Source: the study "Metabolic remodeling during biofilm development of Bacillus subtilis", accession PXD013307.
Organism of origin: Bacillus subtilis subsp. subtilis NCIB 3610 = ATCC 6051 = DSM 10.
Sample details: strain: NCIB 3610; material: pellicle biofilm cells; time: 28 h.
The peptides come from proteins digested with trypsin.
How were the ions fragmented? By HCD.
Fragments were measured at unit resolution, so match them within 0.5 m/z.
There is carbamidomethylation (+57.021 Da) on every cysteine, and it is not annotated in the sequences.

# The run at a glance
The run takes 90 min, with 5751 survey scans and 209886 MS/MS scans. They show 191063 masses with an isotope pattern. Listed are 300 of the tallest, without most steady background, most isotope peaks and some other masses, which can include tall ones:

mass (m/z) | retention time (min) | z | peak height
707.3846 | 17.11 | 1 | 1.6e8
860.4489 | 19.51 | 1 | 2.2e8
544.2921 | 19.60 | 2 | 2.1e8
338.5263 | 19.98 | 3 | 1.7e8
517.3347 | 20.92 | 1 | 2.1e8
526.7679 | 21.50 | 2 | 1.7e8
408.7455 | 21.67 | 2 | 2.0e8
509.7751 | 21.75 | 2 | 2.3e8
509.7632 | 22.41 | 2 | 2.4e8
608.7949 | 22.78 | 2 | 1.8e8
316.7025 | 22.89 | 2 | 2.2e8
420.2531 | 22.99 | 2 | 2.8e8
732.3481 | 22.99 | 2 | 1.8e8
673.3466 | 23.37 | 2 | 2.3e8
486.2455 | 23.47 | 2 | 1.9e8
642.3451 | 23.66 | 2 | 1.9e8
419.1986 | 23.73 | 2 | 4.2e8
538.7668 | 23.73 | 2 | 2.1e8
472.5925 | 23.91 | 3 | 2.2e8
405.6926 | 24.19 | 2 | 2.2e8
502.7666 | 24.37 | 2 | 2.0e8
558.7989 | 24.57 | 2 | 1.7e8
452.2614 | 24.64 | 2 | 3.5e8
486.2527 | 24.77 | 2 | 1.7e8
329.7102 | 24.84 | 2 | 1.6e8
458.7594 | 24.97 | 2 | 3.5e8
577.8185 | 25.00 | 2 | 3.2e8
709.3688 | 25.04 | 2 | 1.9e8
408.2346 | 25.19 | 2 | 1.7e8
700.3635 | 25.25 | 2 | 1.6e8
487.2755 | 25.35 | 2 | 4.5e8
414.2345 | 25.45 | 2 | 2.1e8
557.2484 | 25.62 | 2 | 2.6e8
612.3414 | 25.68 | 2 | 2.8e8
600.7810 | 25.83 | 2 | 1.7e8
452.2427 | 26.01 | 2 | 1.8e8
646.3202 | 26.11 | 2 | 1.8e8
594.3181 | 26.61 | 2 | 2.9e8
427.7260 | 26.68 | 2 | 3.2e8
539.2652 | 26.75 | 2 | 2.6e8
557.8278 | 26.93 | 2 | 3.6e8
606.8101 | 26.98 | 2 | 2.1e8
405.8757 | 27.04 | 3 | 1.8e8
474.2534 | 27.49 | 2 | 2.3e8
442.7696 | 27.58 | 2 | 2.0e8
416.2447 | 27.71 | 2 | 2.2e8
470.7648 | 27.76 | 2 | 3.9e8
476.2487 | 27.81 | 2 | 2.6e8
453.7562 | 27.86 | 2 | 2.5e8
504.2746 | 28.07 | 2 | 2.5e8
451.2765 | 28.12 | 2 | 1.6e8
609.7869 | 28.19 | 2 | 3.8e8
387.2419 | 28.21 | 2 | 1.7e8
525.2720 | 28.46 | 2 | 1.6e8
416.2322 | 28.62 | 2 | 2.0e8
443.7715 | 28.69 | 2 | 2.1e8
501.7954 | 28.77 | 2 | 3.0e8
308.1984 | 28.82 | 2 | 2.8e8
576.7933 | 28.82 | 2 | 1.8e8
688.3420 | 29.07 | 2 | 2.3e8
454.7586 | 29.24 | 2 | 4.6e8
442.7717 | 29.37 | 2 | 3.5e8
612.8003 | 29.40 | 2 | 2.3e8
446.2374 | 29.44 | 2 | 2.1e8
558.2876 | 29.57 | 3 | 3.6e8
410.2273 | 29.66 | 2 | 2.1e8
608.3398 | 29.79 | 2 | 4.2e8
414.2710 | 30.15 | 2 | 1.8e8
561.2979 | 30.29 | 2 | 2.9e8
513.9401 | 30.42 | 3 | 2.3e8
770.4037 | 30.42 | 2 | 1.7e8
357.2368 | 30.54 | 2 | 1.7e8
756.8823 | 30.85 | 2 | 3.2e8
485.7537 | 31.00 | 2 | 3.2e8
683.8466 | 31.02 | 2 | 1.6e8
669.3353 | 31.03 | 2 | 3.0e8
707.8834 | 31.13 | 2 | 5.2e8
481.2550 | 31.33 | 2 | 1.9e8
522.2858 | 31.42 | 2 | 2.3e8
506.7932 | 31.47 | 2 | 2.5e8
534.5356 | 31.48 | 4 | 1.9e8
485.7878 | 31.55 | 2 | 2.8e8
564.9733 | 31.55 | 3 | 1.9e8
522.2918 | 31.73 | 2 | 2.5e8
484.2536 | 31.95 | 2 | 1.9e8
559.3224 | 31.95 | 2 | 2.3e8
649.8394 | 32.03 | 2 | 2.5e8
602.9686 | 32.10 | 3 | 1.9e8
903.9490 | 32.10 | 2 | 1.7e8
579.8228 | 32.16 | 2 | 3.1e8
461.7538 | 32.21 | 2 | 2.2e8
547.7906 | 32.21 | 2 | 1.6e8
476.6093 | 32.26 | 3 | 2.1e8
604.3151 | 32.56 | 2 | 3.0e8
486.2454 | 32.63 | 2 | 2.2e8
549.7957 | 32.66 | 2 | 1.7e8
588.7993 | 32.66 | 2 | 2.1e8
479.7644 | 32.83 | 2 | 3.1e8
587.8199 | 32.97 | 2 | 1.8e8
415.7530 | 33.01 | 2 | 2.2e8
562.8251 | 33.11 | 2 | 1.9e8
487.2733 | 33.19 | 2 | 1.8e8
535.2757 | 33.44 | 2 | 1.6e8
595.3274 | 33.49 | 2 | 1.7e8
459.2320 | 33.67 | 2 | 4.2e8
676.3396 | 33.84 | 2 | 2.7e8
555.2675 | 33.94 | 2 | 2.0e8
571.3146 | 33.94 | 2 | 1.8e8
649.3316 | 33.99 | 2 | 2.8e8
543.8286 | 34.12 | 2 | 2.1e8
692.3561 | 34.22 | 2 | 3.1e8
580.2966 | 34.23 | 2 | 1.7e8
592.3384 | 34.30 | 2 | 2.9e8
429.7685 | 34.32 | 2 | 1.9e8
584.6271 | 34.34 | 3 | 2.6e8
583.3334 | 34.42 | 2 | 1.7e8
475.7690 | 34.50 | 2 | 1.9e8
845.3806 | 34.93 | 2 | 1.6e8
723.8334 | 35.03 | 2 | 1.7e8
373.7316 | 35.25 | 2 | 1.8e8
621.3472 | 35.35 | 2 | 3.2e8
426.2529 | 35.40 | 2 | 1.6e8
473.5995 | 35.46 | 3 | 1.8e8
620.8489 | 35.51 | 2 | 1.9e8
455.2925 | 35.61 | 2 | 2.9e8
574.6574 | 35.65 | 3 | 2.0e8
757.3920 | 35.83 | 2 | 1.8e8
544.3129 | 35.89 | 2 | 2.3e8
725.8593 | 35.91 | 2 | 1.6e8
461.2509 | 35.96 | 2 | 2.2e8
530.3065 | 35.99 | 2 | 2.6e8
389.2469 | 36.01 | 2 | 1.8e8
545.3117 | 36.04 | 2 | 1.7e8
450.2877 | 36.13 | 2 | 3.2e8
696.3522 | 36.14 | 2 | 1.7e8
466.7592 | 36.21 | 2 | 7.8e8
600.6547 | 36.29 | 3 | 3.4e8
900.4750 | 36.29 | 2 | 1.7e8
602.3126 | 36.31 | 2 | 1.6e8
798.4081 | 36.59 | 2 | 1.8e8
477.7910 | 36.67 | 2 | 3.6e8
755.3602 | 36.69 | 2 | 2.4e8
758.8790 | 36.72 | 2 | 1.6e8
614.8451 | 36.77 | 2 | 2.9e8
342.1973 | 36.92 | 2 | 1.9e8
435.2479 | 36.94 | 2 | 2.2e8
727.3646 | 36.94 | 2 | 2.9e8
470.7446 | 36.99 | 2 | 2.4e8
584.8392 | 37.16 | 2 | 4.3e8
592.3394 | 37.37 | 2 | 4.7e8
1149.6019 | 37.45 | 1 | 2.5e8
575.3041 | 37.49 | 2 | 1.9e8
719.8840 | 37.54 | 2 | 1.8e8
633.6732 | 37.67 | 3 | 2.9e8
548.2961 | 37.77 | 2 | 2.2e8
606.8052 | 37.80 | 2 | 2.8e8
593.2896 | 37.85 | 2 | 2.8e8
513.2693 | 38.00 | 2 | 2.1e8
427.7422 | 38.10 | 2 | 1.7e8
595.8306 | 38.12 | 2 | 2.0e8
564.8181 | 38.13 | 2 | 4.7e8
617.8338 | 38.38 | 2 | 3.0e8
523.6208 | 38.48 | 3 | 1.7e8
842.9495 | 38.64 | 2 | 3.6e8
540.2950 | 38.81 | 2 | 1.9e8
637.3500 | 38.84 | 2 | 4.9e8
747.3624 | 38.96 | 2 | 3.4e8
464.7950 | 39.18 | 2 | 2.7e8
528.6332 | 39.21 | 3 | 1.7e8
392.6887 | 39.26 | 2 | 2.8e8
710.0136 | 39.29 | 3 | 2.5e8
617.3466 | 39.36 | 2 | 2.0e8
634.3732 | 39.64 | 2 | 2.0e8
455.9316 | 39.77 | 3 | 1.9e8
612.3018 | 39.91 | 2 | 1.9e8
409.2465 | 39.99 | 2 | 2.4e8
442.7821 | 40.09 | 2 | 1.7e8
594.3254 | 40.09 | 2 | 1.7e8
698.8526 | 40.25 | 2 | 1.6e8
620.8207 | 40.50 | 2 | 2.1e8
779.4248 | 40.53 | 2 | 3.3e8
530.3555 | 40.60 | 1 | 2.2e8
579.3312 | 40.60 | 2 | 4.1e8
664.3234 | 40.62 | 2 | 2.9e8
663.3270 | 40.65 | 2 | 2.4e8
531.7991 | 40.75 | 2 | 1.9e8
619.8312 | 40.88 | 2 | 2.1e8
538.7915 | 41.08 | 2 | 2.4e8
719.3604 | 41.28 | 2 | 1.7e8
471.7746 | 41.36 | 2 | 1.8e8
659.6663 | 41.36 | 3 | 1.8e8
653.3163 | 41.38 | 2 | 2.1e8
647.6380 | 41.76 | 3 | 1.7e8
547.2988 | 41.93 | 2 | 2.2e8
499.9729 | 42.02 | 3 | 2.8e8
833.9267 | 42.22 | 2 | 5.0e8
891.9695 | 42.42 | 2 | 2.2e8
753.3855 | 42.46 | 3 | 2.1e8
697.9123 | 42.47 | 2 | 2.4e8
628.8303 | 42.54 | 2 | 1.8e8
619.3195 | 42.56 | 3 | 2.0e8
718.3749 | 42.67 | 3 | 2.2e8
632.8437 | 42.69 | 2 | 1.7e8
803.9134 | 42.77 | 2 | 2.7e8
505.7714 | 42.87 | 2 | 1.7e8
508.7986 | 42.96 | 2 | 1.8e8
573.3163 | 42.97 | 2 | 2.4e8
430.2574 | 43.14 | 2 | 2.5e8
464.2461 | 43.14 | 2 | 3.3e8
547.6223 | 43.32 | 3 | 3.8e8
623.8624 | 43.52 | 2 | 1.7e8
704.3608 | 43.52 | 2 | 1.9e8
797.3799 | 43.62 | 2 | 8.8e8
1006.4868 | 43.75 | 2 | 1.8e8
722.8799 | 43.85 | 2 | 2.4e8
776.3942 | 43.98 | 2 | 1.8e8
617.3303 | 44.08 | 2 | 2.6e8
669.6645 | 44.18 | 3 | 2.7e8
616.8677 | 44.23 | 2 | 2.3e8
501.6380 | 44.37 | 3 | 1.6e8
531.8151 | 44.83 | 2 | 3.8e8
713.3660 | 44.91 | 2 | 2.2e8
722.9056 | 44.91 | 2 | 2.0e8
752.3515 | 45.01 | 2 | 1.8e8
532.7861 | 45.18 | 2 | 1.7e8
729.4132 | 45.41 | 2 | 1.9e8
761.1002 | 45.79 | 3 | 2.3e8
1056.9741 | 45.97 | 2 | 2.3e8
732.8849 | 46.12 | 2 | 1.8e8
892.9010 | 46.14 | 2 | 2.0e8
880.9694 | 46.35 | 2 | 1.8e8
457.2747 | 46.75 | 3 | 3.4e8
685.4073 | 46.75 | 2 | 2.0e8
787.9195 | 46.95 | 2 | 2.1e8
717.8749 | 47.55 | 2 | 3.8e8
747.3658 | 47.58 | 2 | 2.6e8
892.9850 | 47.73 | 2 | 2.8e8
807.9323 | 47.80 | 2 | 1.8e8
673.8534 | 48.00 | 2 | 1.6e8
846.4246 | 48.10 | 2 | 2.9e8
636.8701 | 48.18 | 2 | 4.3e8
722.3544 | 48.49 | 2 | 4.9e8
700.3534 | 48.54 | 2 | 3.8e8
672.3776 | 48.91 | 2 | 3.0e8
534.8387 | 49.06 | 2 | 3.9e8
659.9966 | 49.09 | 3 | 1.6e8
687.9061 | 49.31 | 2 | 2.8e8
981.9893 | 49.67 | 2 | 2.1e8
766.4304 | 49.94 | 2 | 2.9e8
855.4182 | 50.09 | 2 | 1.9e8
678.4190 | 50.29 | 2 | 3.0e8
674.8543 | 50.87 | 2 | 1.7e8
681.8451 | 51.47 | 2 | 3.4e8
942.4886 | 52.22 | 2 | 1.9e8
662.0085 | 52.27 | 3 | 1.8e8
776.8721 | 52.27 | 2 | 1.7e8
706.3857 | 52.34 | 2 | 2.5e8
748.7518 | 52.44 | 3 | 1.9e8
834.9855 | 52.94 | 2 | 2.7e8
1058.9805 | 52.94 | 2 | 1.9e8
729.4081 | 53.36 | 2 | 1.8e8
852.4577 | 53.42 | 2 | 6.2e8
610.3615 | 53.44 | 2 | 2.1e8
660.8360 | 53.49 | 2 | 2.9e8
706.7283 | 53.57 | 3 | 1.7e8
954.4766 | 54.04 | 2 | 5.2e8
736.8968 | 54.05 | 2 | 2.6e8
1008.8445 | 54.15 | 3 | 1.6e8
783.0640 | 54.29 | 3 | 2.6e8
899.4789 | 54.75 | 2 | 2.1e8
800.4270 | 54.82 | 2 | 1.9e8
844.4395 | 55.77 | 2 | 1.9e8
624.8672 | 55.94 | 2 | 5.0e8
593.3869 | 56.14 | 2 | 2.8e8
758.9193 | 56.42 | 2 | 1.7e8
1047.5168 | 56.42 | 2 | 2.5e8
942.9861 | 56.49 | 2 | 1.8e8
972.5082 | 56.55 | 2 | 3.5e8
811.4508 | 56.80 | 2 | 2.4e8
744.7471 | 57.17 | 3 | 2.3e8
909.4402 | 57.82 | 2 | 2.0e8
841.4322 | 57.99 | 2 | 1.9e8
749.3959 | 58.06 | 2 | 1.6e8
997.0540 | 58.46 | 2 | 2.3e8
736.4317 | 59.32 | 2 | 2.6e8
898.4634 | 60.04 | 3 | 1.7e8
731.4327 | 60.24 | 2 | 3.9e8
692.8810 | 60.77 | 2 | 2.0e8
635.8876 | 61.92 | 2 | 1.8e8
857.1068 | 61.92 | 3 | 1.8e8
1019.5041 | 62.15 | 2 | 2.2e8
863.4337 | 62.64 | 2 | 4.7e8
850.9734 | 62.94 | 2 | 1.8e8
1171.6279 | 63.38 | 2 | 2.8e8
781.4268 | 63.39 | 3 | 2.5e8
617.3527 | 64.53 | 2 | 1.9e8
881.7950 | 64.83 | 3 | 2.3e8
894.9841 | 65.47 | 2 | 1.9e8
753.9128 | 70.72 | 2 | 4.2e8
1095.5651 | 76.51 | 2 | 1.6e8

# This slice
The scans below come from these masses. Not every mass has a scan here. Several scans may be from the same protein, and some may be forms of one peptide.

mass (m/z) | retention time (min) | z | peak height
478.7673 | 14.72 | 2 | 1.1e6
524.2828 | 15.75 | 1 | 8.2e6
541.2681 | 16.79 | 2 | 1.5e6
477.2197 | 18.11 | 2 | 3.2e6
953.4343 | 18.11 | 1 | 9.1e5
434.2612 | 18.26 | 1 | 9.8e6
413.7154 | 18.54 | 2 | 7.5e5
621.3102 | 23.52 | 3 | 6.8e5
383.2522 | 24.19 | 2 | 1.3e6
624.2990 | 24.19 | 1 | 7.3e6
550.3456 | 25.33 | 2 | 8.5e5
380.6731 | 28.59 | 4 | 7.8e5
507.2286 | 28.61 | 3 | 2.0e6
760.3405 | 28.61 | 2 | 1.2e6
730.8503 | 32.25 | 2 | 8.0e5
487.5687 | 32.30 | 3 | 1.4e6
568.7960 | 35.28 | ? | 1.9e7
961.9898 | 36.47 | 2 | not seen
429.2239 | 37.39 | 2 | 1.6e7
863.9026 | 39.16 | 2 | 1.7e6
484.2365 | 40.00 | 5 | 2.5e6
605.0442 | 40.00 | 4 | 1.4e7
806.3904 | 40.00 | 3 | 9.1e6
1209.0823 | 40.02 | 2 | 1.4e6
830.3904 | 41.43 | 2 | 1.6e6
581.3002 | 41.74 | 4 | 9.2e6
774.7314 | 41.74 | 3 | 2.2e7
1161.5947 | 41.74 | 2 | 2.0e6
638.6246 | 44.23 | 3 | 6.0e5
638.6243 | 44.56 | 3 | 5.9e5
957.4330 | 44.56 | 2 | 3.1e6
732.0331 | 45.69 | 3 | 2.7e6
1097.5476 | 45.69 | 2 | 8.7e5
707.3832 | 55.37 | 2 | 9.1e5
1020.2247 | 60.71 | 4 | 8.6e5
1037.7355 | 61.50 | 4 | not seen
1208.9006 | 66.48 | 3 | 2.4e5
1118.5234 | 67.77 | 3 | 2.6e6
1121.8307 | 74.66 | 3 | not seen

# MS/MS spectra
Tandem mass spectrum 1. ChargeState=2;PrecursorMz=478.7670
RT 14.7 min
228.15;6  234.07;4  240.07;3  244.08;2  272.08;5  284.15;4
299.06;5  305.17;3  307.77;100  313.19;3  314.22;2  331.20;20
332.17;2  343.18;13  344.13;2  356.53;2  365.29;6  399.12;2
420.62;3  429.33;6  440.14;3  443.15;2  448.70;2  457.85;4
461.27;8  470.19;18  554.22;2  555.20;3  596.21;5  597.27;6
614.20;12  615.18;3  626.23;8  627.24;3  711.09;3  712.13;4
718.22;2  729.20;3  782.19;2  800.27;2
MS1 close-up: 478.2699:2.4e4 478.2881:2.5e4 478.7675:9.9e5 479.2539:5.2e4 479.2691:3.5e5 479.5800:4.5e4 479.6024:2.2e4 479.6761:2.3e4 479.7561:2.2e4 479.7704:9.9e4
Assignments:
331.20	y2
614.20	y5
307.77	y5 2+
729.20	y6
365.29	y6 2+
228.15	b2
343.18	b3
440.14	b4
626.23	b6
313.19	y2-H2O
596.21	y5-H2O
597.27	y5-NH3
615.18	y5 isotope
627.24	b6 isotope
Proposed peptides:
1. VKDPADRR - 90%
Source protein: Uncharacterized HTH-type transcriptional regulator YsmB (ysmB, P97247)

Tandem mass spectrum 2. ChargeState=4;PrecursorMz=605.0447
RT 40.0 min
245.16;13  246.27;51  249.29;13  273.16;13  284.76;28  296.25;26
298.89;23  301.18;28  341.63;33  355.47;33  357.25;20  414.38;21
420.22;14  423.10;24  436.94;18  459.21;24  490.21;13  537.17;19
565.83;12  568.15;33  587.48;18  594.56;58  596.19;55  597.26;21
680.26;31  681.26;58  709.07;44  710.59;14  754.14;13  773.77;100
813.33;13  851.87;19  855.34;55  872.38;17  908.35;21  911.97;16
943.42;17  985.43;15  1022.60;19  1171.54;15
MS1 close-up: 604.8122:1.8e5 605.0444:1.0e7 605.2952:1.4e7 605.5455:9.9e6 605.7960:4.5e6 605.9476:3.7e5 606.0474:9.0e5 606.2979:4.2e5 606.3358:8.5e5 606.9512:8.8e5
Assignments:
246.27	y2
490.21	y4
594.56	y10 2+
680.26	y12 2+
773.77	y13 2+
855.34	y14 2+
296.25	b3
459.21	b4
596.19	b5
298.89	b5 2+
355.47	b6 2+
872.38	b7
436.94	b7 2+
851.87	b14 2+
568.15	b14 3+
908.35	b15 2+
357.25	y3-H2O
597.26	b5 isotope
Proposed peptides:
1. ASHYHLYWGDDREALLDEVK - 99%
Source protein: Probable metal-binding protein YrpE (yrpE, O05410)

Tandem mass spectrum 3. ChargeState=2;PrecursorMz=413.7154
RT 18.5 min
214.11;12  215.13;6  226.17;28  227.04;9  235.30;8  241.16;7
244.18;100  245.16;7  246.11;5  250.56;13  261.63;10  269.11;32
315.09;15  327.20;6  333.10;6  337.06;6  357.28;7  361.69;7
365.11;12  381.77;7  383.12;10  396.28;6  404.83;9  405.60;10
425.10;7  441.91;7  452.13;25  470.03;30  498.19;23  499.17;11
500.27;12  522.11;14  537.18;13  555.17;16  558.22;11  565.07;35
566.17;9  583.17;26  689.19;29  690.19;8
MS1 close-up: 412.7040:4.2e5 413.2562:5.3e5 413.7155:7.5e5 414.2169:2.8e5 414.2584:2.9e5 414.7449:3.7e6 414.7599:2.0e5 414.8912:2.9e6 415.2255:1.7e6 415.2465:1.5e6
Assignments:
244.18	y2
357.28	y3
558.22	y5
689.19	y6
269.11	b2
383.12	b3
470.03	b4
583.17	b5
365.11	b3-H2O
452.13	b4-H2O
565.07	b5-H2O
241.16	a2
404.83	parent-H2O 2+
690.19	y6 isotope
Proposed peptides:
1. HMNSLPK - 99%
Source protein: Putative gamma-glutamylcyclotransferase YkqA (ykqA, P39759)

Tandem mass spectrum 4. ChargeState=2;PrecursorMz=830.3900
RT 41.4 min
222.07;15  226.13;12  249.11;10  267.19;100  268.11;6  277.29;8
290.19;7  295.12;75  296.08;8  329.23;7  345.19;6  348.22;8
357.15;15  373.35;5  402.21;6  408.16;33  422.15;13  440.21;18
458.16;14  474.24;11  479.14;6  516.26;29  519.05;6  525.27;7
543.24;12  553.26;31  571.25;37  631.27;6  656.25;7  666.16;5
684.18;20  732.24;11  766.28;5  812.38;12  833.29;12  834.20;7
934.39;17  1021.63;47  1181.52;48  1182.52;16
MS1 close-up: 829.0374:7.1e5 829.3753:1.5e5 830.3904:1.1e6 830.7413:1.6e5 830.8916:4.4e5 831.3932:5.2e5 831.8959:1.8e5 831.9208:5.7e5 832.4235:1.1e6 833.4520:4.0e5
Assignments:
290.19	y2
516.26	y4
631.27	y5
732.24	y6
833.29	y7
934.39	y8
1021.63	y9
1181.52	y10
295.12	b2
408.16	b3
479.14	b4
277.29	b2-H2O
267.19	a2
834.20	y7 isotope
1182.52	y10 isotope
Proposed peptides:
1. MYLACSTTTDLIDR - 99%
Source protein: Uncharacterized HTH-type transcriptional regulator YsmB (ysmB, P97247)

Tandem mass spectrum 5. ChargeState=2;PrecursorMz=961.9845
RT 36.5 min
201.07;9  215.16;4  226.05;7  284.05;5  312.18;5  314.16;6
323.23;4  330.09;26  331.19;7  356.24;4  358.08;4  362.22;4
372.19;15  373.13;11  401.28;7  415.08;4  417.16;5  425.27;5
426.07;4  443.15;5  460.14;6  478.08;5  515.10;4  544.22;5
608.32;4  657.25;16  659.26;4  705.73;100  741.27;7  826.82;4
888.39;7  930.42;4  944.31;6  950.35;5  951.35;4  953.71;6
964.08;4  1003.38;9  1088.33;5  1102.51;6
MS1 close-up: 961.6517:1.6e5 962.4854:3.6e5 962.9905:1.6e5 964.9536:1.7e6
Assignments:
417.16	y3
659.26	y5
950.35	y7
544.22	y8 2+
608.32	y9 2+
657.25	y10 2+
705.73	y11 2+
201.07	b2
330.09	b3
443.15	b4
312.18	b3-H2O
425.27	b4-H2O
415.08	a4
Proposed peptides:
1. EAEIAPPQHYQIEIER - 99%
Source protein: Putative gamma-glutamylcyclotransferase YkqA (ykqA, P39759)

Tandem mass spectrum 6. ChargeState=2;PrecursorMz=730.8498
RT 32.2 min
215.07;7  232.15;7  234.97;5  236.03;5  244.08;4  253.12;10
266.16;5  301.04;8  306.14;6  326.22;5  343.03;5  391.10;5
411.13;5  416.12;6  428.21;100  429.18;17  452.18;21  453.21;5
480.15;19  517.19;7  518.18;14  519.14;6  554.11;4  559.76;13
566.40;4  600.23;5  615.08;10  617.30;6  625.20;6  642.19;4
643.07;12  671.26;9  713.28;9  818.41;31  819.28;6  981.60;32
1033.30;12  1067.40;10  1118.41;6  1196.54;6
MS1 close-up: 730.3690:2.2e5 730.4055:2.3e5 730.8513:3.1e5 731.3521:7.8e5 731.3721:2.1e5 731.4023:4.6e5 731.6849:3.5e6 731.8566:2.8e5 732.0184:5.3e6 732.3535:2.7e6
Assignments:
232.15	y2
428.21	y4
671.26	y6
818.41	y7
981.60	y8
1118.41	y9
559.76	y9 2+
617.30	y10 2+
343.03	b4
480.15	b5
643.07	b6
1033.30	b9
517.19	b9 2+
215.07	y2-NH3
411.13	y4-NH3
625.20	b6-H2O
452.18	a5
615.08	b11 2+ or a6
429.18	y4 isotope
819.28	y7 isotope
Proposed peptides:
1. AGVDHYFQDPVGR - 99%
Source protein: Putative gamma-glutamylcyclotransferase YkqA (ykqA, P39759)

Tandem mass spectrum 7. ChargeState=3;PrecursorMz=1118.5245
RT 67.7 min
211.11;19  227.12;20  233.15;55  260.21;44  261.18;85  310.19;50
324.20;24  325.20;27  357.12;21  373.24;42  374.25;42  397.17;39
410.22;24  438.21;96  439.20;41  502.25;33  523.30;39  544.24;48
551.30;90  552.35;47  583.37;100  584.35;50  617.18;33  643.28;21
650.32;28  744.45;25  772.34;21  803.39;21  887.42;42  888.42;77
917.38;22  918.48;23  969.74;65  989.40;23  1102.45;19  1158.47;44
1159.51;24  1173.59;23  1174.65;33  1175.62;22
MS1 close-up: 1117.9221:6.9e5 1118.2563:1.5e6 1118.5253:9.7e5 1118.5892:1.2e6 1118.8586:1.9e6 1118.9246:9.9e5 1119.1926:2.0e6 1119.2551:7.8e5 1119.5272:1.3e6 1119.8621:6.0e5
Assignments:
310.19	y2
397.17	y3
544.24	y4
643.28	y5
772.34	y6
887.42	y7
551.30	y9 2+
1158.47	y10
969.74	y16 2+
227.12	b2
744.45	b6
1102.45	b9
888.42	y15 2+ or a8
1159.51	y10 isotope
Proposed peptides:
1. LLSDWEGDWQSVYPYLQDGTLDEVFSYK - 90%
Source protein: Probable metal-binding protein YrpE (yrpE, O05410)

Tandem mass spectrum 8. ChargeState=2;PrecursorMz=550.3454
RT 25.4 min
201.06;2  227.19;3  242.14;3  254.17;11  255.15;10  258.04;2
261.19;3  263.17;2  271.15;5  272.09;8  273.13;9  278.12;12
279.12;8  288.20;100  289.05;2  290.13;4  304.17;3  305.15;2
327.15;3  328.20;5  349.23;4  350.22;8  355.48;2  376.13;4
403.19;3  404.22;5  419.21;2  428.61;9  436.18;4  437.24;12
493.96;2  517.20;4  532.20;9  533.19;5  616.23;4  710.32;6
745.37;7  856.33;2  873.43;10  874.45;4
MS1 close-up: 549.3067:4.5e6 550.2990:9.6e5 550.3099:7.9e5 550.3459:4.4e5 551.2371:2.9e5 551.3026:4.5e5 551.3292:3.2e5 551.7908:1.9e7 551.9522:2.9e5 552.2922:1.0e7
Assignments:
404.22	y3
517.20	y4
745.37	y6
873.43	y7
437.24	y7 2+
227.19	b2
856.33	y7-NH3
327.15	a3
874.45	y7 isotope
Proposed peptides:
1. IIQEVITKR - 99%
Source protein: Uncharacterized HTH-type transcriptional regulator YsmB (ysmB, P97247)

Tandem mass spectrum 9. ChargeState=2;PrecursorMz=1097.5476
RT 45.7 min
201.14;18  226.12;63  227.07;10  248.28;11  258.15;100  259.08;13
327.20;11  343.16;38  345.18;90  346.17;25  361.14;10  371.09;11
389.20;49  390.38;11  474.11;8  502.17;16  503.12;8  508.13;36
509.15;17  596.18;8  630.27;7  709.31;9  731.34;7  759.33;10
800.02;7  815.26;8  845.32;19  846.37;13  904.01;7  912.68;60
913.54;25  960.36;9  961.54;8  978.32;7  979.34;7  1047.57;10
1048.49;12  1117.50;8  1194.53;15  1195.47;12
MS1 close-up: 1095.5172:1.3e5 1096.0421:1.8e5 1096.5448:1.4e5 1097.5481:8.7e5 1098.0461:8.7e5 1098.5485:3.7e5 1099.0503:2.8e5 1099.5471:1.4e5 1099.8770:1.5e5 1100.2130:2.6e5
Assignments:
248.28	y2
345.18	y3
508.13	y4
845.32	y7
960.36	y8
1047.57	y9
1194.53	y10
800.02	y13 2+
912.68	y15 2+
201.14	b2
258.15	b3
371.09	b4
596.18	b6
759.33	b7
327.20	y3-H2O
709.31	y12-H2O 2+
343.16	a4
731.34	a7
846.37	y7 isotope
1195.47	y10 isotope
Proposed peptides:
1. AEGLPQYIQFSDHSIYPTK - 99%
Source protein: Probable metal-binding protein YrpE (yrpE, O05410)

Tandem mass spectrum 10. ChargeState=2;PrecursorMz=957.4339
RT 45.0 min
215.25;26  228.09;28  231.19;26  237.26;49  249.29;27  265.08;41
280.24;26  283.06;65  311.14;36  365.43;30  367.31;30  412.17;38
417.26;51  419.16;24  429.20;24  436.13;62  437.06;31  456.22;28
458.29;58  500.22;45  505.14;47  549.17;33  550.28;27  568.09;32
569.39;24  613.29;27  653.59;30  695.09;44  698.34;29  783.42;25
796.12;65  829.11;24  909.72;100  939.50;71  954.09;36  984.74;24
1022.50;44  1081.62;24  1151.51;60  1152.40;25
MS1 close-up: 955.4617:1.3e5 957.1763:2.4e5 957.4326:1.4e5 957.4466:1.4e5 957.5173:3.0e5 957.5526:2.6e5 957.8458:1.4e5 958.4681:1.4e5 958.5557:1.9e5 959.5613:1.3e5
Assignments:
417.26	y4
695.09	y6
796.12	y7
1022.50	y9
1151.51	y10
265.08	b2
237.26	a2
1152.40	y10 isotope
Proposed peptides:
1. YTYDGYEILTYDAGNR - 90%
Source protein: Probable metal-binding protein YrpE (yrpE, O05410)

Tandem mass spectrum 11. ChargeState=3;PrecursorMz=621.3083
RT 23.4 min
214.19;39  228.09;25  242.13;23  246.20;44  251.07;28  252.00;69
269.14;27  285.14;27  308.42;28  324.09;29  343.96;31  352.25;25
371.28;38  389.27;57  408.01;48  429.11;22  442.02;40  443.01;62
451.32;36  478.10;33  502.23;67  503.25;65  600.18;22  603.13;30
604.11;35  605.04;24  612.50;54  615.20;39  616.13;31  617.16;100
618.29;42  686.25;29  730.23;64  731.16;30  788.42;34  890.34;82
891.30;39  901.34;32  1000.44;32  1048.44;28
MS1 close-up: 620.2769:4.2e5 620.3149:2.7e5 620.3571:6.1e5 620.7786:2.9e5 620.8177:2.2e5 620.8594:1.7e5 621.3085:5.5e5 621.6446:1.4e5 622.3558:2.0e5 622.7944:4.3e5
Assignments:
246.20	y2
617.16	y5
730.23	y6
890.34	y7
1048.44	y9
252.00	b2
389.27	b3
502.23	b4
308.42	b5 2+
686.25	b6
901.34	b8
451.32	b8 2+
228.09	y2-H2O
600.18	y5-NH3
618.29	y5 isotope
731.16	y6 isotope
891.30	y7 isotope
Proposed peptides:
1. NHHLLAQSACINEQAR - 99%
Source protein: Putative gamma-glutamylcyclotransferase YkqA (ykqA, P39759)

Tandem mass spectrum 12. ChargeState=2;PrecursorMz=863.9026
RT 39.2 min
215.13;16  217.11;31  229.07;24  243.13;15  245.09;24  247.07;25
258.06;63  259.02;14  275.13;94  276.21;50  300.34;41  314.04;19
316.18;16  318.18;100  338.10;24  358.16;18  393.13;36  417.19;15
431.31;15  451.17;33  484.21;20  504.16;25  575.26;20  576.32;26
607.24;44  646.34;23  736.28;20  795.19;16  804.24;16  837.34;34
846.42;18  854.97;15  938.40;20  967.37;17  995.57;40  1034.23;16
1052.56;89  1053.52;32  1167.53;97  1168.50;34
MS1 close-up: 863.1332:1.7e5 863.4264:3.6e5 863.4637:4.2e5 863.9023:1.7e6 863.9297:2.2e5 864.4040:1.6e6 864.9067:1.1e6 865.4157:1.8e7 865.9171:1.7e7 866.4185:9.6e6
Assignments:
338.10	y2
451.17	y3
607.24	y5
736.28	y6
837.34	y7
938.40	y8
995.57	y9
1052.56	y10
1167.53	y11
318.18	b3
431.31	b4
575.26	y11-H2O 2+
854.97	parent-H2O 2+
1053.52	y10 isotope
1168.50	y11 isotope
Proposed peptides:
1. ADMLEDGGTTEGVLYR - 99%
Source protein: Putative gamma-glutamylcyclotransferase YkqA (ykqA, P39759)

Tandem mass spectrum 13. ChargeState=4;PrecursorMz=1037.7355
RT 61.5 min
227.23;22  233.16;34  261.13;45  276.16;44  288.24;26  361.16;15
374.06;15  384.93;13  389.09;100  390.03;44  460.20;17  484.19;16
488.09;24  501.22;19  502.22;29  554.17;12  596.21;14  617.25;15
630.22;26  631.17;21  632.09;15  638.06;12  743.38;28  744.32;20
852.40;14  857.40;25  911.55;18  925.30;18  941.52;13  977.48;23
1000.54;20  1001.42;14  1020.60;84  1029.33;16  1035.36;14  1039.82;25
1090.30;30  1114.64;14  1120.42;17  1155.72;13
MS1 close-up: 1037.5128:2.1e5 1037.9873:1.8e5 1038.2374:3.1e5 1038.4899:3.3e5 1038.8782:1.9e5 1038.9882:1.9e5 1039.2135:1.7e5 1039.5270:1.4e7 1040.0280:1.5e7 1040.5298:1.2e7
Assignments:
261.13	y3
743.38	y7
941.52	y8
596.21	y10 2+
857.40	y22 3+
227.23	b2
Proposed peptides:
1. LLSDWEGDWQSVYPYLQDGTLDEVFSYK[Butyryl]SEHEGGK - 35%
2. something else - 65%
Source protein: Probable metal-binding protein YrpE (yrpE, O05410), if the peptide is right

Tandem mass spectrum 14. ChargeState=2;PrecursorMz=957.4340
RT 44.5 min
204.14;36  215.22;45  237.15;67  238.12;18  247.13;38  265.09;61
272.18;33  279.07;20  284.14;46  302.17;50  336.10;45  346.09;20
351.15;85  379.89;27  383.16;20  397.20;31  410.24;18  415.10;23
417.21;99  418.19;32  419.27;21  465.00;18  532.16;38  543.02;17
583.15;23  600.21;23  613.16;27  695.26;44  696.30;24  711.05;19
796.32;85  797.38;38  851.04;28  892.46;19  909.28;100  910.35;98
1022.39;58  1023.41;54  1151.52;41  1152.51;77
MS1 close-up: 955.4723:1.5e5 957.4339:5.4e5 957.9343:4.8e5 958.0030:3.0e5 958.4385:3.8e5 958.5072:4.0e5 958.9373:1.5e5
Same precursor as scan 10. Shared peaks include that scan's b2, y4, y6, y7, y9 and y10.
Assignments:
346.09	y3
417.21	y4
532.16	y5
695.26	y6
796.32	y7
909.28	y8
1022.39	y9
1151.52	y10
265.09	b2
543.02	b4
600.21	b5
247.13	b2-H2O
410.24	b3-H2O
583.15	b5-NH3
237.15	a2
892.46	y8-NH3 or b7
418.19	y4 isotope
696.30	y6 isotope
797.38	y7 isotope
Proposed peptides:
1. YTYDGYEILTYDAGNR - 99%
Source protein: Probable metal-binding protein YrpE (yrpE, O05410)

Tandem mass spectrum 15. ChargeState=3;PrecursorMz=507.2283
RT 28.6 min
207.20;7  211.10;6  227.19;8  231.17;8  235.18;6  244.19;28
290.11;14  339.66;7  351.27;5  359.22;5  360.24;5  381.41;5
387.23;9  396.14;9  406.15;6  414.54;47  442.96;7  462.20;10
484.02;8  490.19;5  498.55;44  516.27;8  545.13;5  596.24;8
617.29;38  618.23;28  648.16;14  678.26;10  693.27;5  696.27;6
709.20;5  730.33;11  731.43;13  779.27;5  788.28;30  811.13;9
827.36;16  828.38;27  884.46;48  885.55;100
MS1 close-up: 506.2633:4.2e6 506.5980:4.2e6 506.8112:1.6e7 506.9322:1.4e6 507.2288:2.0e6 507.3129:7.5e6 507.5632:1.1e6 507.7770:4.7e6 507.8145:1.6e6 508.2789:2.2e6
Assignments:
290.11	y2
462.20	y4
648.16	y5
406.15	y6 2+
596.24	b5
709.20	b6
387.23	y3-H2O
Proposed peptides:
1. ASHYHLYWGDDR - 90%
Source protein: Probable metal-binding protein YrpE (yrpE, O05410)

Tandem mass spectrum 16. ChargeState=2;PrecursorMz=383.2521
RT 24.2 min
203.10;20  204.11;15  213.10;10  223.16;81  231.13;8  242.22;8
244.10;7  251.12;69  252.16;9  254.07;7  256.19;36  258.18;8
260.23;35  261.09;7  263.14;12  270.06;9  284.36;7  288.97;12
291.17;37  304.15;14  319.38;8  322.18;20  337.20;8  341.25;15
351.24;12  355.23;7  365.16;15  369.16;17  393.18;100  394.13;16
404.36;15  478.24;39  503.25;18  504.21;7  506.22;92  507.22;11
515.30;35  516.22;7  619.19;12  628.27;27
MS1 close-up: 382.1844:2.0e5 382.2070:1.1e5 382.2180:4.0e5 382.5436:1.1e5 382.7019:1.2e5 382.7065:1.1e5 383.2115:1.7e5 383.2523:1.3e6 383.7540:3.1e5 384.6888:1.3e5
Assignments:
260.23	y2
515.30	y5
258.18	y5 2+
628.27	y6
251.12	b2
322.18	b3
393.18	b4
506.22	b5
242.22	y2-H2O
355.23	y3-H2O
304.15	b3-H2O
223.16	a2
365.16	a4
394.13	b4 isotope
507.22	b5 isotope
516.22	y5 isotope
Proposed peptides:
1. HIAAIIK - 99%
Source protein: Uncharacterized HTH-type transcriptional regulator YsmB (ysmB, P97247)

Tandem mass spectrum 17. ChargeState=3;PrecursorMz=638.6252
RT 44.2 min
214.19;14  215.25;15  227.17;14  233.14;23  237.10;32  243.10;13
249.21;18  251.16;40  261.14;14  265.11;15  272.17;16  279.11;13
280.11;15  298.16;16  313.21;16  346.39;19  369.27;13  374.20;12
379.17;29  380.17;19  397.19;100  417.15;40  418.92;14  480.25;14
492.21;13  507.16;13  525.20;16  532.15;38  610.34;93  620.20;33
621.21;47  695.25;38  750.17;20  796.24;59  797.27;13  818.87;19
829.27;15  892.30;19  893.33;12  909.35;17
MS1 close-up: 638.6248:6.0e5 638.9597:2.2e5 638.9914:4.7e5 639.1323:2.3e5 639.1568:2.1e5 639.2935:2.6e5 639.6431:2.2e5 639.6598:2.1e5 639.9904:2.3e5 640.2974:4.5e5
The same neutral mass as scan 14, in a different charge state and at about the same time. Shared peaks include scan 14's b2, y4, y5, y6, y7 and y8.
Assignments:
417.15	y4
532.15	y5
695.25	y6
796.24	y7
909.35	y8
265.11	b2
892.30	b7
610.34	b10 2+
525.20	b4-H2O
237.10	a2
797.27	y7 isotope
893.33	b7 isotope
Proposed peptides:
1. YTYDGYEILTYDAGNR - 99%
Source protein: Probable metal-binding protein YrpE (yrpE, O05410)

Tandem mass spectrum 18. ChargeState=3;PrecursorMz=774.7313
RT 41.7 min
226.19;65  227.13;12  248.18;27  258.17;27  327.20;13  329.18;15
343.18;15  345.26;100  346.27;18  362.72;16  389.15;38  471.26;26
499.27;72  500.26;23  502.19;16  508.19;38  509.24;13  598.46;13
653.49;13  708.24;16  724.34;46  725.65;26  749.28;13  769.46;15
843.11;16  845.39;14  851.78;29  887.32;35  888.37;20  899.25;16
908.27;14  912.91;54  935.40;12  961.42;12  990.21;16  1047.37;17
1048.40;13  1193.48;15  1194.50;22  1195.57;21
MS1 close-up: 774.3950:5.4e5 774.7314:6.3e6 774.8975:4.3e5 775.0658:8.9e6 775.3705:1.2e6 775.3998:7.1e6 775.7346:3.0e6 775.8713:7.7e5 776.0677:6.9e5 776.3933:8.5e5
Compared with scan 9, this peptide measures about 128.09 Da heavier. Recurring here: that scan's y2, y3, y4, y7, y9, y10 and y15 2+. Moved by the same mass: scan 9's b2 to 329.18 (b3 here), b4 to 499.27 (b5 here), b6 to 724.34 (b7 here), b7 to 887.32 (b8 here).
Assignments:
248.18	y2
345.26	y3
508.19	y4
708.24	y6
845.39	y7
1047.37	y9
1194.50	y10
912.91	y15 2+
329.18	b3
499.27	b5
724.34	b7
362.72	b7 2+
887.32	b8
851.78	b15 2+
908.27	b16 2+
327.20	y3-H2O
471.26	a5
500.26	b5 isotope
509.24	y4 isotope
888.37	b8 isotope
1048.40	y9 isotope
Proposed peptides:
1. KAEGLPQYIQFSDHSIYPTK - 99%
Source protein: Probable metal-binding protein YrpE (yrpE, O05410)

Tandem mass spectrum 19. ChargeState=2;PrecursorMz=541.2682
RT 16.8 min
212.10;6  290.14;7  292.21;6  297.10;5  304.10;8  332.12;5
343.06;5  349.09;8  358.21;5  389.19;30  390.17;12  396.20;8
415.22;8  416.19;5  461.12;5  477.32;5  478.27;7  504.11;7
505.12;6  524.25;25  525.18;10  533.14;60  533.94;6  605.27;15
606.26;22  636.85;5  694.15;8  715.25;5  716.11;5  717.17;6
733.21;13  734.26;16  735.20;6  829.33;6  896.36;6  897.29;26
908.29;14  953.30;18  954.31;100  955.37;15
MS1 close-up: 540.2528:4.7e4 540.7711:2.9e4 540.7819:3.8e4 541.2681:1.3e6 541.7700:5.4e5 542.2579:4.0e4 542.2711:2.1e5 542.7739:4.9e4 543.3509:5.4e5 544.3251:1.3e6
Assignments:
290.14	y2
389.19	y3
504.11	y4
605.27	y5
733.21	y6
896.36	y7
953.30	y8
349.09	b3
715.25	y6-H2O
332.12	b3-NH3
533.14	parent-NH3 2+
Proposed peptides:
1. KGYQTDVDR - 99%
Source protein: Probable metal-binding protein YrpE (yrpE, O05410)

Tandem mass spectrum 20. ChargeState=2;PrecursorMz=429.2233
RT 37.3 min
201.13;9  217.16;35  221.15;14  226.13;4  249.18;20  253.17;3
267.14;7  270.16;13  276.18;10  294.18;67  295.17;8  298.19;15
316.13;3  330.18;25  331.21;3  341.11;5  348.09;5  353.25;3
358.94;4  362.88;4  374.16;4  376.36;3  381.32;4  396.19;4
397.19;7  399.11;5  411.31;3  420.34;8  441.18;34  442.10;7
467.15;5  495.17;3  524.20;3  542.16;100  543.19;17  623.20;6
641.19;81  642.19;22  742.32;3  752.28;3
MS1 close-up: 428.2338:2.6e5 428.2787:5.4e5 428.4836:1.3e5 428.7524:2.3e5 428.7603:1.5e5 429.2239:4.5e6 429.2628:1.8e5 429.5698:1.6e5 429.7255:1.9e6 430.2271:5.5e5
Assignments:
294.18	y2
441.18	y3
542.16	y4
641.19	y5
742.32	y6
217.16	b2
316.13	b3
276.18	y2-H2O
524.20	y4-H2O
623.20	y5-H2O
298.19	b3-H2O
399.11	b4-H2O
420.34	parent-H2O 2+
442.10	y3 isotope
543.19	y4 isotope
642.19	y5 isotope
Proposed peptides:
1. DTVTFFK - 99%
Source protein: Probable metal-binding protein YrpE (yrpE, O05410)

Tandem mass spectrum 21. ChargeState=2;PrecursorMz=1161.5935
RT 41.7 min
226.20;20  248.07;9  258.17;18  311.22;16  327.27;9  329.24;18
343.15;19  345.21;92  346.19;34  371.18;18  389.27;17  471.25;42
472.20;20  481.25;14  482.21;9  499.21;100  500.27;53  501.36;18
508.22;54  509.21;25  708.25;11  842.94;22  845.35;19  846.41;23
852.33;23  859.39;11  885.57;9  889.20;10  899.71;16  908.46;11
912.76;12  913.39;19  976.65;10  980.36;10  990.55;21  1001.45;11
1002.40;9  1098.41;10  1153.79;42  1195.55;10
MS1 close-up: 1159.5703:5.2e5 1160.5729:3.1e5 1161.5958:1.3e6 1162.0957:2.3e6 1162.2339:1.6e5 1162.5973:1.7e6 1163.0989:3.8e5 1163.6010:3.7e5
The same neutral mass as scan 18, in a different charge state and at about the same time. The peaks in common include that scan's b3, b5, y2, y3, y4, y6 and y7.
Assignments:
248.07	y2
345.21	y3
508.22	y4
708.25	y6
845.35	y7
329.24	b3
499.21	b5
311.22	b3-H2O
481.25	b5-H2O
471.25	a5
859.39	a8
509.21	y4 isotope
Proposed peptides:
1. KAEGLPQYIQFSDHSIYPTK - 90%
Source protein: Probable metal-binding protein YrpE (yrpE, O05410)

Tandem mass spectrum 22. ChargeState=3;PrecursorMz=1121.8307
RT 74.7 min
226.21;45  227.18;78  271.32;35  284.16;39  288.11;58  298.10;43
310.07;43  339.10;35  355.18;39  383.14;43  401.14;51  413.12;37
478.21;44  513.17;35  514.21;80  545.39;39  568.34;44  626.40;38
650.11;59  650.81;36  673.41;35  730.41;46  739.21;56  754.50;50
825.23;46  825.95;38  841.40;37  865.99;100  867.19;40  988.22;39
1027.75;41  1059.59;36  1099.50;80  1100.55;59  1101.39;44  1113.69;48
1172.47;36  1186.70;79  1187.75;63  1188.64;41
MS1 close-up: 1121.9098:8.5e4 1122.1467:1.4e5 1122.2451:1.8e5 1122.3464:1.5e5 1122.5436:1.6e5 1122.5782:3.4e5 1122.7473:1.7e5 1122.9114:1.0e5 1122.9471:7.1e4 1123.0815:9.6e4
Assignments: no assignments
Proposed peptides: unknown

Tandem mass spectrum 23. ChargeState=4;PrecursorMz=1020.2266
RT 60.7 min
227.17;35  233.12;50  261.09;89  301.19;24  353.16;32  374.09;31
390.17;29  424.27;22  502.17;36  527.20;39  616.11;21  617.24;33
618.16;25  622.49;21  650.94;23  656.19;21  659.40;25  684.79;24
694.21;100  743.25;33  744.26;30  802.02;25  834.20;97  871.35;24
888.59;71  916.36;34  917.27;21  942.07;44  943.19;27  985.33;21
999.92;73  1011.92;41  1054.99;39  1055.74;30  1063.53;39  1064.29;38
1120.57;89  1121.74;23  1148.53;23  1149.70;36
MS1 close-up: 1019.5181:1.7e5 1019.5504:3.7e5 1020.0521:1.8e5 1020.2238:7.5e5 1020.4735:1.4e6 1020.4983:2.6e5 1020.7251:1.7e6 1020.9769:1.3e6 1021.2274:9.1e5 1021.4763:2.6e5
Assignments:
261.09	y3
390.17	y4
527.20	y5
656.19	y6
743.25	y7
871.35	y8
684.79	y12 2+
942.07	y17 2+
999.92	y18 2+
1063.53	y19 2+
227.17	b2
916.36	b8
659.40	b11 2+
917.27	b8 isotope
Proposed peptides:
1. LLSDWEGDWQSVYPYLQDGTLDEVFSYKSEHEGGK - 90%
Source protein: Probable metal-binding protein YrpE (yrpE, O05410)

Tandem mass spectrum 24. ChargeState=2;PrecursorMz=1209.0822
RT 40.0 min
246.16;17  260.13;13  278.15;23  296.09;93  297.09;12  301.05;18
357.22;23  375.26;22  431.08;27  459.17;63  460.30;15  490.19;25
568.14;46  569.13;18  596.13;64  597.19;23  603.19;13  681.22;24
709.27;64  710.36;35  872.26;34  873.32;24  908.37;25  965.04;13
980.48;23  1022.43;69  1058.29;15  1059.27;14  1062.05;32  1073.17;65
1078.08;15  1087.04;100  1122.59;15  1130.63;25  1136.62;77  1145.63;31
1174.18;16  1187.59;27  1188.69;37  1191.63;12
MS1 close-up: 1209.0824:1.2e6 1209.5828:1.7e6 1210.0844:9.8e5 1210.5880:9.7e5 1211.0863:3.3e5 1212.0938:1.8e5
Same neutral mass as scan 2, at another charge and at about the same time. The peaks in common include that scan's b3, b4, b5, b7, y2 and y4.
Assignments:
246.16	y2
375.26	y3
490.19	y4
603.19	y5
1187.59	y10
296.09	b3
459.17	b4
596.13	b5
709.27	b6
872.26	b7
1058.29	b8
357.22	y3-H2O
278.15	b3-H2O
431.08	a4
681.22	a6
460.30	b4 isotope
597.19	b5 isotope
710.36	b6 isotope
873.32	b7 isotope
Proposed peptides:
1. ASHYHLYWGDDREALLDEVK - 99%
Source protein: Probable metal-binding protein YrpE (yrpE, O05410)

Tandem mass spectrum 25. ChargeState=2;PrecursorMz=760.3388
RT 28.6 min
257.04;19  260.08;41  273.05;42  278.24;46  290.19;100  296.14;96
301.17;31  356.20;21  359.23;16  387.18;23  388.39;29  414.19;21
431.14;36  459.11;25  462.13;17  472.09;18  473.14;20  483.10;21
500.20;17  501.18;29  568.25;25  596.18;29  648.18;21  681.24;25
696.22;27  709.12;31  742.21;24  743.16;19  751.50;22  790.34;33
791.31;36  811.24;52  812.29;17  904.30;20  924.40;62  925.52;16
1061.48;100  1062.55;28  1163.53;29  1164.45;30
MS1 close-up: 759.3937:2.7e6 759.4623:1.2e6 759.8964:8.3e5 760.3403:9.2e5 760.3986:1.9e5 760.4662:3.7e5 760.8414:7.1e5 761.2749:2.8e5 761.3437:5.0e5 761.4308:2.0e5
The same neutral mass as scan 15, at another charge and at about the same time. Recurring here: scan 15's b5, y2, y4 and y5.
Assignments:
290.19	y2
462.13	y4
648.18	y5
811.24	y6
924.40	y7
1061.48	y8
296.14	b3
459.11	b4
596.18	b5
273.05	y2-NH3
387.18	y3-H2O
431.14	a4
568.25	a5
681.24	y10 2+ or a6
751.50	parent-H2O 2+
812.29	y6 isotope
925.52	y7 isotope
1062.55	y8 isotope
Proposed peptides:
1. ASHYHLYWGDDR - 99%
Source protein: Probable metal-binding protein YrpE (yrpE, O05410)

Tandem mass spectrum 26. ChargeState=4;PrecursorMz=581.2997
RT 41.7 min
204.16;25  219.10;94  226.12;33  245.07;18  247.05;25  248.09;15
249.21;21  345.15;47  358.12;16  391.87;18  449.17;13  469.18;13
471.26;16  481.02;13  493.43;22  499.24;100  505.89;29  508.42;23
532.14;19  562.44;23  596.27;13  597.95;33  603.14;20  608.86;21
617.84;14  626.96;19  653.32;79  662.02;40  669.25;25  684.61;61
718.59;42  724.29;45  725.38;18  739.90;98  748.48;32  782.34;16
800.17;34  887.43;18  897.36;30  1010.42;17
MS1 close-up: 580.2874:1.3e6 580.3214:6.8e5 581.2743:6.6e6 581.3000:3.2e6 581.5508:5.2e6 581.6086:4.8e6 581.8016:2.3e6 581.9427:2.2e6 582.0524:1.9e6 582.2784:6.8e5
The same neutral mass as scan 18, in a different charge state and at about the same time. The peaks in common include that scan's b5, b7, b8, y3 and y4.
Assignments:
345.15	y3
508.42	y4
597.95	y10 2+
662.02	y11 2+
718.59	y12 2+
800.17	y13 2+
608.86	y15 3+
499.24	b5
596.27	b6
724.29	b7
887.43	b8
358.12	a4
471.26	a5
725.38	b7 isotope
Proposed peptides:
1. KAEGLPQYIQFSDHSIYPTK - 99%
Source protein: Probable metal-binding protein YrpE (yrpE, O05410)

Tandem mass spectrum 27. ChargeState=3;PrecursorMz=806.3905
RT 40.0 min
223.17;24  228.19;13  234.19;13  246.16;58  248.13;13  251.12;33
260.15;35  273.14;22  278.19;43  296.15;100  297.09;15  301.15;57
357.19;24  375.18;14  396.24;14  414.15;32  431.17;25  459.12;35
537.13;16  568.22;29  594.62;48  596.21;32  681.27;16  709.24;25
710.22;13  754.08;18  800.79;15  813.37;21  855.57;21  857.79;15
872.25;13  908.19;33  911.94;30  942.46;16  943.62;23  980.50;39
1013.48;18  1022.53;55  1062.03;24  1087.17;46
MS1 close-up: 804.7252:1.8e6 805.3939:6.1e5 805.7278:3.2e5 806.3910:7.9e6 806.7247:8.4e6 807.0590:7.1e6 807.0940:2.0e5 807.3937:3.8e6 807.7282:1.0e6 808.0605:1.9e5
The same neutral mass as scan 2, in a different charge state and at about the same time. Shared peaks include that scan's b3, b4, b5, b7, b15 2+, y2 and y10 2+.
Assignments:
246.16	y2
375.18	y3
594.62	y10 2+
911.94	y15 2+
296.15	b3
459.12	b4
596.21	b5
709.24	b6
872.25	b7
908.19	b15 2+
228.19	y2-H2O
357.19	y3-H2O
431.17	a4
681.27	a6
568.22	a5 or b14 3+
710.22	b6 isotope
Proposed peptides:
1. ASHYHLYWGDDREALLDEVK - 99%
Source protein: Probable metal-binding protein YrpE (yrpE, O05410)

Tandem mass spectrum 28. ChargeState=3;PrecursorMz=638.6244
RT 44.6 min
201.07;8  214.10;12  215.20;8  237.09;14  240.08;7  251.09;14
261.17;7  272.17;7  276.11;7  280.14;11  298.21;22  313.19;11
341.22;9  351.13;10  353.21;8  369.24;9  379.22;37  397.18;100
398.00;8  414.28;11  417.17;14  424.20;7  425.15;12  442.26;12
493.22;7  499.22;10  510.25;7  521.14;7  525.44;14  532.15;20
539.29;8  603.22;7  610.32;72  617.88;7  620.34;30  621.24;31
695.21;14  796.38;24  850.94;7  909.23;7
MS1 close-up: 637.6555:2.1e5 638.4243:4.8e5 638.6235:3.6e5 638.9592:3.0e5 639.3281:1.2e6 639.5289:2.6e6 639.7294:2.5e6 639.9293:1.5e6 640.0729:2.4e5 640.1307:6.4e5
The same neutral mass as scan 10, in a different charge state and at about the same time. Recurring here: scan 10's y4, y6 and y7.
Assignments:
417.17	y4
532.15	y5
695.21	y6
796.38	y7
909.23	y8
610.32	b10 2+
237.09	a2
Proposed peptides:
1. YTYDGYEILTYDAGNR - 90%
Source protein: Probable metal-binding protein YrpE (yrpE, O05410)

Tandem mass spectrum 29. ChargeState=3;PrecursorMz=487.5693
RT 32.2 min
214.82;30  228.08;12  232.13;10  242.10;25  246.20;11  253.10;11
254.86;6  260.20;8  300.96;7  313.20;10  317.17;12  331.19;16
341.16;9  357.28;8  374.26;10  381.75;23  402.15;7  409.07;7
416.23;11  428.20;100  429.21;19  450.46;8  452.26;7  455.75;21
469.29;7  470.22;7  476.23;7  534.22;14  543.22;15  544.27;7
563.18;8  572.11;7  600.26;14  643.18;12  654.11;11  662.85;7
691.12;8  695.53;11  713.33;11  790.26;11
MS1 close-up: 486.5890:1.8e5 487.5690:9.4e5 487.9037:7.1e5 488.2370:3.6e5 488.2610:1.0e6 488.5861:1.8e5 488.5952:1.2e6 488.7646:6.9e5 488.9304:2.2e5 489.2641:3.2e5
The same neutral mass as scan 6, in a different charge state and at about the same time. Recurring here: scan 6's b6, y2 and y4.
Assignments:
232.13	y2
331.19	y3
428.20	y4
214.82	y4 2+
543.22	y5
695.53	y12 2+
228.08	b3
643.18	b6
790.26	b7
452.26	a5
313.20	b6-H2O 2+ or y3-H2O
429.21	y4 isotope
544.27	y5 isotope
Proposed peptides:
1. AGVDHYFQDPVGR - 99%
Source protein: Putative gamma-glutamylcyclotransferase YkqA (ykqA, P39759)

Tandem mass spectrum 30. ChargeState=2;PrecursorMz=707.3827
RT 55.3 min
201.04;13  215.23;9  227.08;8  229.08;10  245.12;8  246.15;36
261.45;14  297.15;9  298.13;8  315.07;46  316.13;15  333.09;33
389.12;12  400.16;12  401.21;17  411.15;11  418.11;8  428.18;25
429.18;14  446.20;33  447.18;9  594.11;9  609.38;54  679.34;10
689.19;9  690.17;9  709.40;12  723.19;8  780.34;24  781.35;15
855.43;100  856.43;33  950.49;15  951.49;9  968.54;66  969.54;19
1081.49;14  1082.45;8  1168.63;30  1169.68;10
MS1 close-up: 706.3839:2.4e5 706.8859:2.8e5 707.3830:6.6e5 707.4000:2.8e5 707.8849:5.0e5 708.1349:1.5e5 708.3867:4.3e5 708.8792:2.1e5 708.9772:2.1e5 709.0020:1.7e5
Assignments:
389.12	y3
609.38	y5
855.43	y7
968.54	y8
1081.49	y9
1168.63	y10
246.15	b2
333.09	b3
229.08	b2-NH3
315.07	b3-H2O
418.11	a4
446.20	y4 or b4
950.49	b8-H2O or y8-H2O
856.43	y7 isotope
969.54	y8 isotope
1082.45	y9 isotope
1169.68	y10 isotope
Proposed peptides:
1. MNSLLFVYGTLR - 99%
Source protein: Putative gamma-glutamylcyclotransferase YkqA (ykqA, P39759)

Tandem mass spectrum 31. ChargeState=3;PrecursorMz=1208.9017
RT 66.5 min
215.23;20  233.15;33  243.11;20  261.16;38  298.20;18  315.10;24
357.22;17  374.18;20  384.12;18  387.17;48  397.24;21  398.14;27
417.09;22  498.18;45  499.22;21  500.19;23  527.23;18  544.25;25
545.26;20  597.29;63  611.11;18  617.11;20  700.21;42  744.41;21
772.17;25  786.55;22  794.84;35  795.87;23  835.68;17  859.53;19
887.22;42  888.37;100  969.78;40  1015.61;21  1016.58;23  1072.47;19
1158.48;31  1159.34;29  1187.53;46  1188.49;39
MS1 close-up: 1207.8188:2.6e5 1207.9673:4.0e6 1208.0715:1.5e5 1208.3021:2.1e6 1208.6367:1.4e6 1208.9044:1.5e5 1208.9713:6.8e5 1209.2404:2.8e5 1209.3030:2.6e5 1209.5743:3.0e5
Relative to scan 7, this peptide measures about 271.13 Da heavier. The peaks in common include scan 7's y3, y4, y6, y7, y10 and y16 2+. Moved by the same mass: that scan's b2 to 498.18 (b4 here), b6 to 1015.61 (b8 here).
Assignments:
397.24	y3
544.25	y4
772.17	y6
887.22	y7
1158.48	y10
888.37	y15 2+
969.78	y16 2+
498.18	b4
700.21	b6
1015.61	b8
1072.47	b9
1187.53	b10
794.84	b13 2+
527.23	y4-NH3
357.22	a3
1188.49	b10 isotope
Proposed peptides:
1. DRLLSDWEGDWQSVYPYLQDGTLDEVFSYK - 90%
Source protein: Probable metal-binding protein YrpE (yrpE, O05410)

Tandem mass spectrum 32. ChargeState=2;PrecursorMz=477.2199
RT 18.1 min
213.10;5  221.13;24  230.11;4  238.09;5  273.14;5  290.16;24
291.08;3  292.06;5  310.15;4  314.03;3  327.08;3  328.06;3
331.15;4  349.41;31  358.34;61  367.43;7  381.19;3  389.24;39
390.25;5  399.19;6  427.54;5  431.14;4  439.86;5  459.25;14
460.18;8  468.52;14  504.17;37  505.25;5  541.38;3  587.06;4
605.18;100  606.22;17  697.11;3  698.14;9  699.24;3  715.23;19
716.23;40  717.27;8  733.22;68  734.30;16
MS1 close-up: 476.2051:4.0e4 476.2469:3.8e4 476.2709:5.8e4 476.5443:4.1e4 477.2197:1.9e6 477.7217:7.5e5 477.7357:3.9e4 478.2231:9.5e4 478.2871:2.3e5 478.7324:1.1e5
Compared with scan 19, this peptide measures about 128.10 Da lighter. Recurring here: that scan's y2, y3, y4, y5 and y6. Moved by the same mass: that scan's b3 to 221.13 (b2 here).
Assignments:
290.16	y2
389.24	y3
504.17	y4
605.18	y5
733.22	y6
221.13	b2
349.41	b3
273.14	y2-NH3
715.23	y6-H2O
331.15	b3-H2O
468.52	parent-H2O 2+
390.25	y3 isotope
505.25	y4 isotope
606.22	y5 isotope
734.30	y6 isotope
Proposed peptides:
1. GYQTDVDR - 99%
Source protein: Probable metal-binding protein YrpE (yrpE, O05410)

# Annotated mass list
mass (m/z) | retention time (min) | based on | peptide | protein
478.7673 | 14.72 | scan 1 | VKDPADRR | ysmB
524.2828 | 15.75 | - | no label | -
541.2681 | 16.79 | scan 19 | KGYQTDVDR | yrpE
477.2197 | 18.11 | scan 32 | GYQTDVDR | yrpE
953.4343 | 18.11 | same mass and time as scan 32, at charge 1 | GYQTDVDR | yrpE
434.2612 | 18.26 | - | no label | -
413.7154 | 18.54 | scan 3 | HMNSLPK | ykqA
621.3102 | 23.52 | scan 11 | NHHLLAQSACINEQAR | ykqA
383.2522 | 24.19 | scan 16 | HIAAIIK | ysmB
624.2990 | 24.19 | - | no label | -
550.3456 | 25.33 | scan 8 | IIQEVITKR | ysmB
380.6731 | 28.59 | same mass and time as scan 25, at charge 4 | ASHYHLYWGDDR | yrpE
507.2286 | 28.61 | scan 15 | ASHYHLYWGDDR | yrpE
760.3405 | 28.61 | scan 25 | ASHYHLYWGDDR | yrpE
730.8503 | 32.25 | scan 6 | AGVDHYFQDPVGR | ykqA
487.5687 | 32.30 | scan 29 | AGVDHYFQDPVGR | ykqA
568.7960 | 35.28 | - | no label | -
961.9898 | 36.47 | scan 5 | EAEIAPPQHYQIEIER | ykqA
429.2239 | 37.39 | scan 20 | DTVTFFK | yrpE
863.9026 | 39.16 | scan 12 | ADMLEDGGTTEGVLYR | ykqA
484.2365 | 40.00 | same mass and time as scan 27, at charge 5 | ASHYHLYWGDDREALLDEVK | yrpE
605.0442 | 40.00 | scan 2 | ASHYHLYWGDDREALLDEVK | yrpE
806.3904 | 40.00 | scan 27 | ASHYHLYWGDDREALLDEVK | yrpE
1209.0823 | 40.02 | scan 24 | ASHYHLYWGDDREALLDEVK | yrpE
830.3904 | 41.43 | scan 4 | MYLACSTTTDLIDR | ysmB
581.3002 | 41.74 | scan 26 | KAEGLPQYIQFSDHSIYPTK | yrpE
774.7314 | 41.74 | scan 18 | KAEGLPQYIQFSDHSIYPTK | yrpE
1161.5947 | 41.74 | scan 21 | KAEGLPQYIQFSDHSIYPTK | yrpE
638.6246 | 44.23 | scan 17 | YTYDGYEILTYDAGNR | yrpE
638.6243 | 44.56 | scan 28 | YTYDGYEILTYDAGNR | yrpE
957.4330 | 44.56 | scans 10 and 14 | YTYDGYEILTYDAGNR | yrpE
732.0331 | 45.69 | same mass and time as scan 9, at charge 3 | AEGLPQYIQFSDHSIYPTK | yrpE
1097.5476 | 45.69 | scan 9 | AEGLPQYIQFSDHSIYPTK | yrpE
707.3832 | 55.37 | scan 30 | MNSLLFVYGTLR | ykqA
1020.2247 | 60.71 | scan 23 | LLSDWEGDWQSVYPYLQDGTLDEVFSYKSEHEGGK | yrpE
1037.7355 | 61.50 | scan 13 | LLSDWEGDWQSVYPYLQDGTLDEVFSYK[Butyryl]SEHEGGK (only a guess) | yrpE, if the peptide is right
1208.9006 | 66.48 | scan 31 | DRLLSDWEGDWQSVYPYLQDGTLDEVFSYK | yrpE
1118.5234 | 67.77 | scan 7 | LLSDWEGDWQSVYPYLQDGTLDEVFSYK | yrpE
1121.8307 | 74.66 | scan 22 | no label | -

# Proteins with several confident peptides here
- Scans 1, 4, 8 and 16: 4 peptides of Uncharacterized HTH-type transcriptional regulator YsmB (ysmB, P97247). These scans cover residues 18-24, 62-75, 85-92 and 105-113 of its 146 residues.
- Scans 2, 7, 9, 10, 14, 15, 17, 18, 19, 20, 21, 23, 24, 25, 26, 27, 28, 31 and 32: 11 peptides of Probable metal-binding protein YrpE (yrpE, O05410). These scans cover residues 88-124, 135-143, 149-155, 164-179 and 190-229 of its 251 residues. Scan 13 may belong here too.
- Scans 3, 5, 6, 11, 12, 29 and 30: 6 peptides of Putative gamma-glutamylcyclotransferase YkqA (ykqA, P39759). These scans cover residues 1-12, 17-32, 145-157, 177-192, 238-253 and 270-276 of its 277 residues.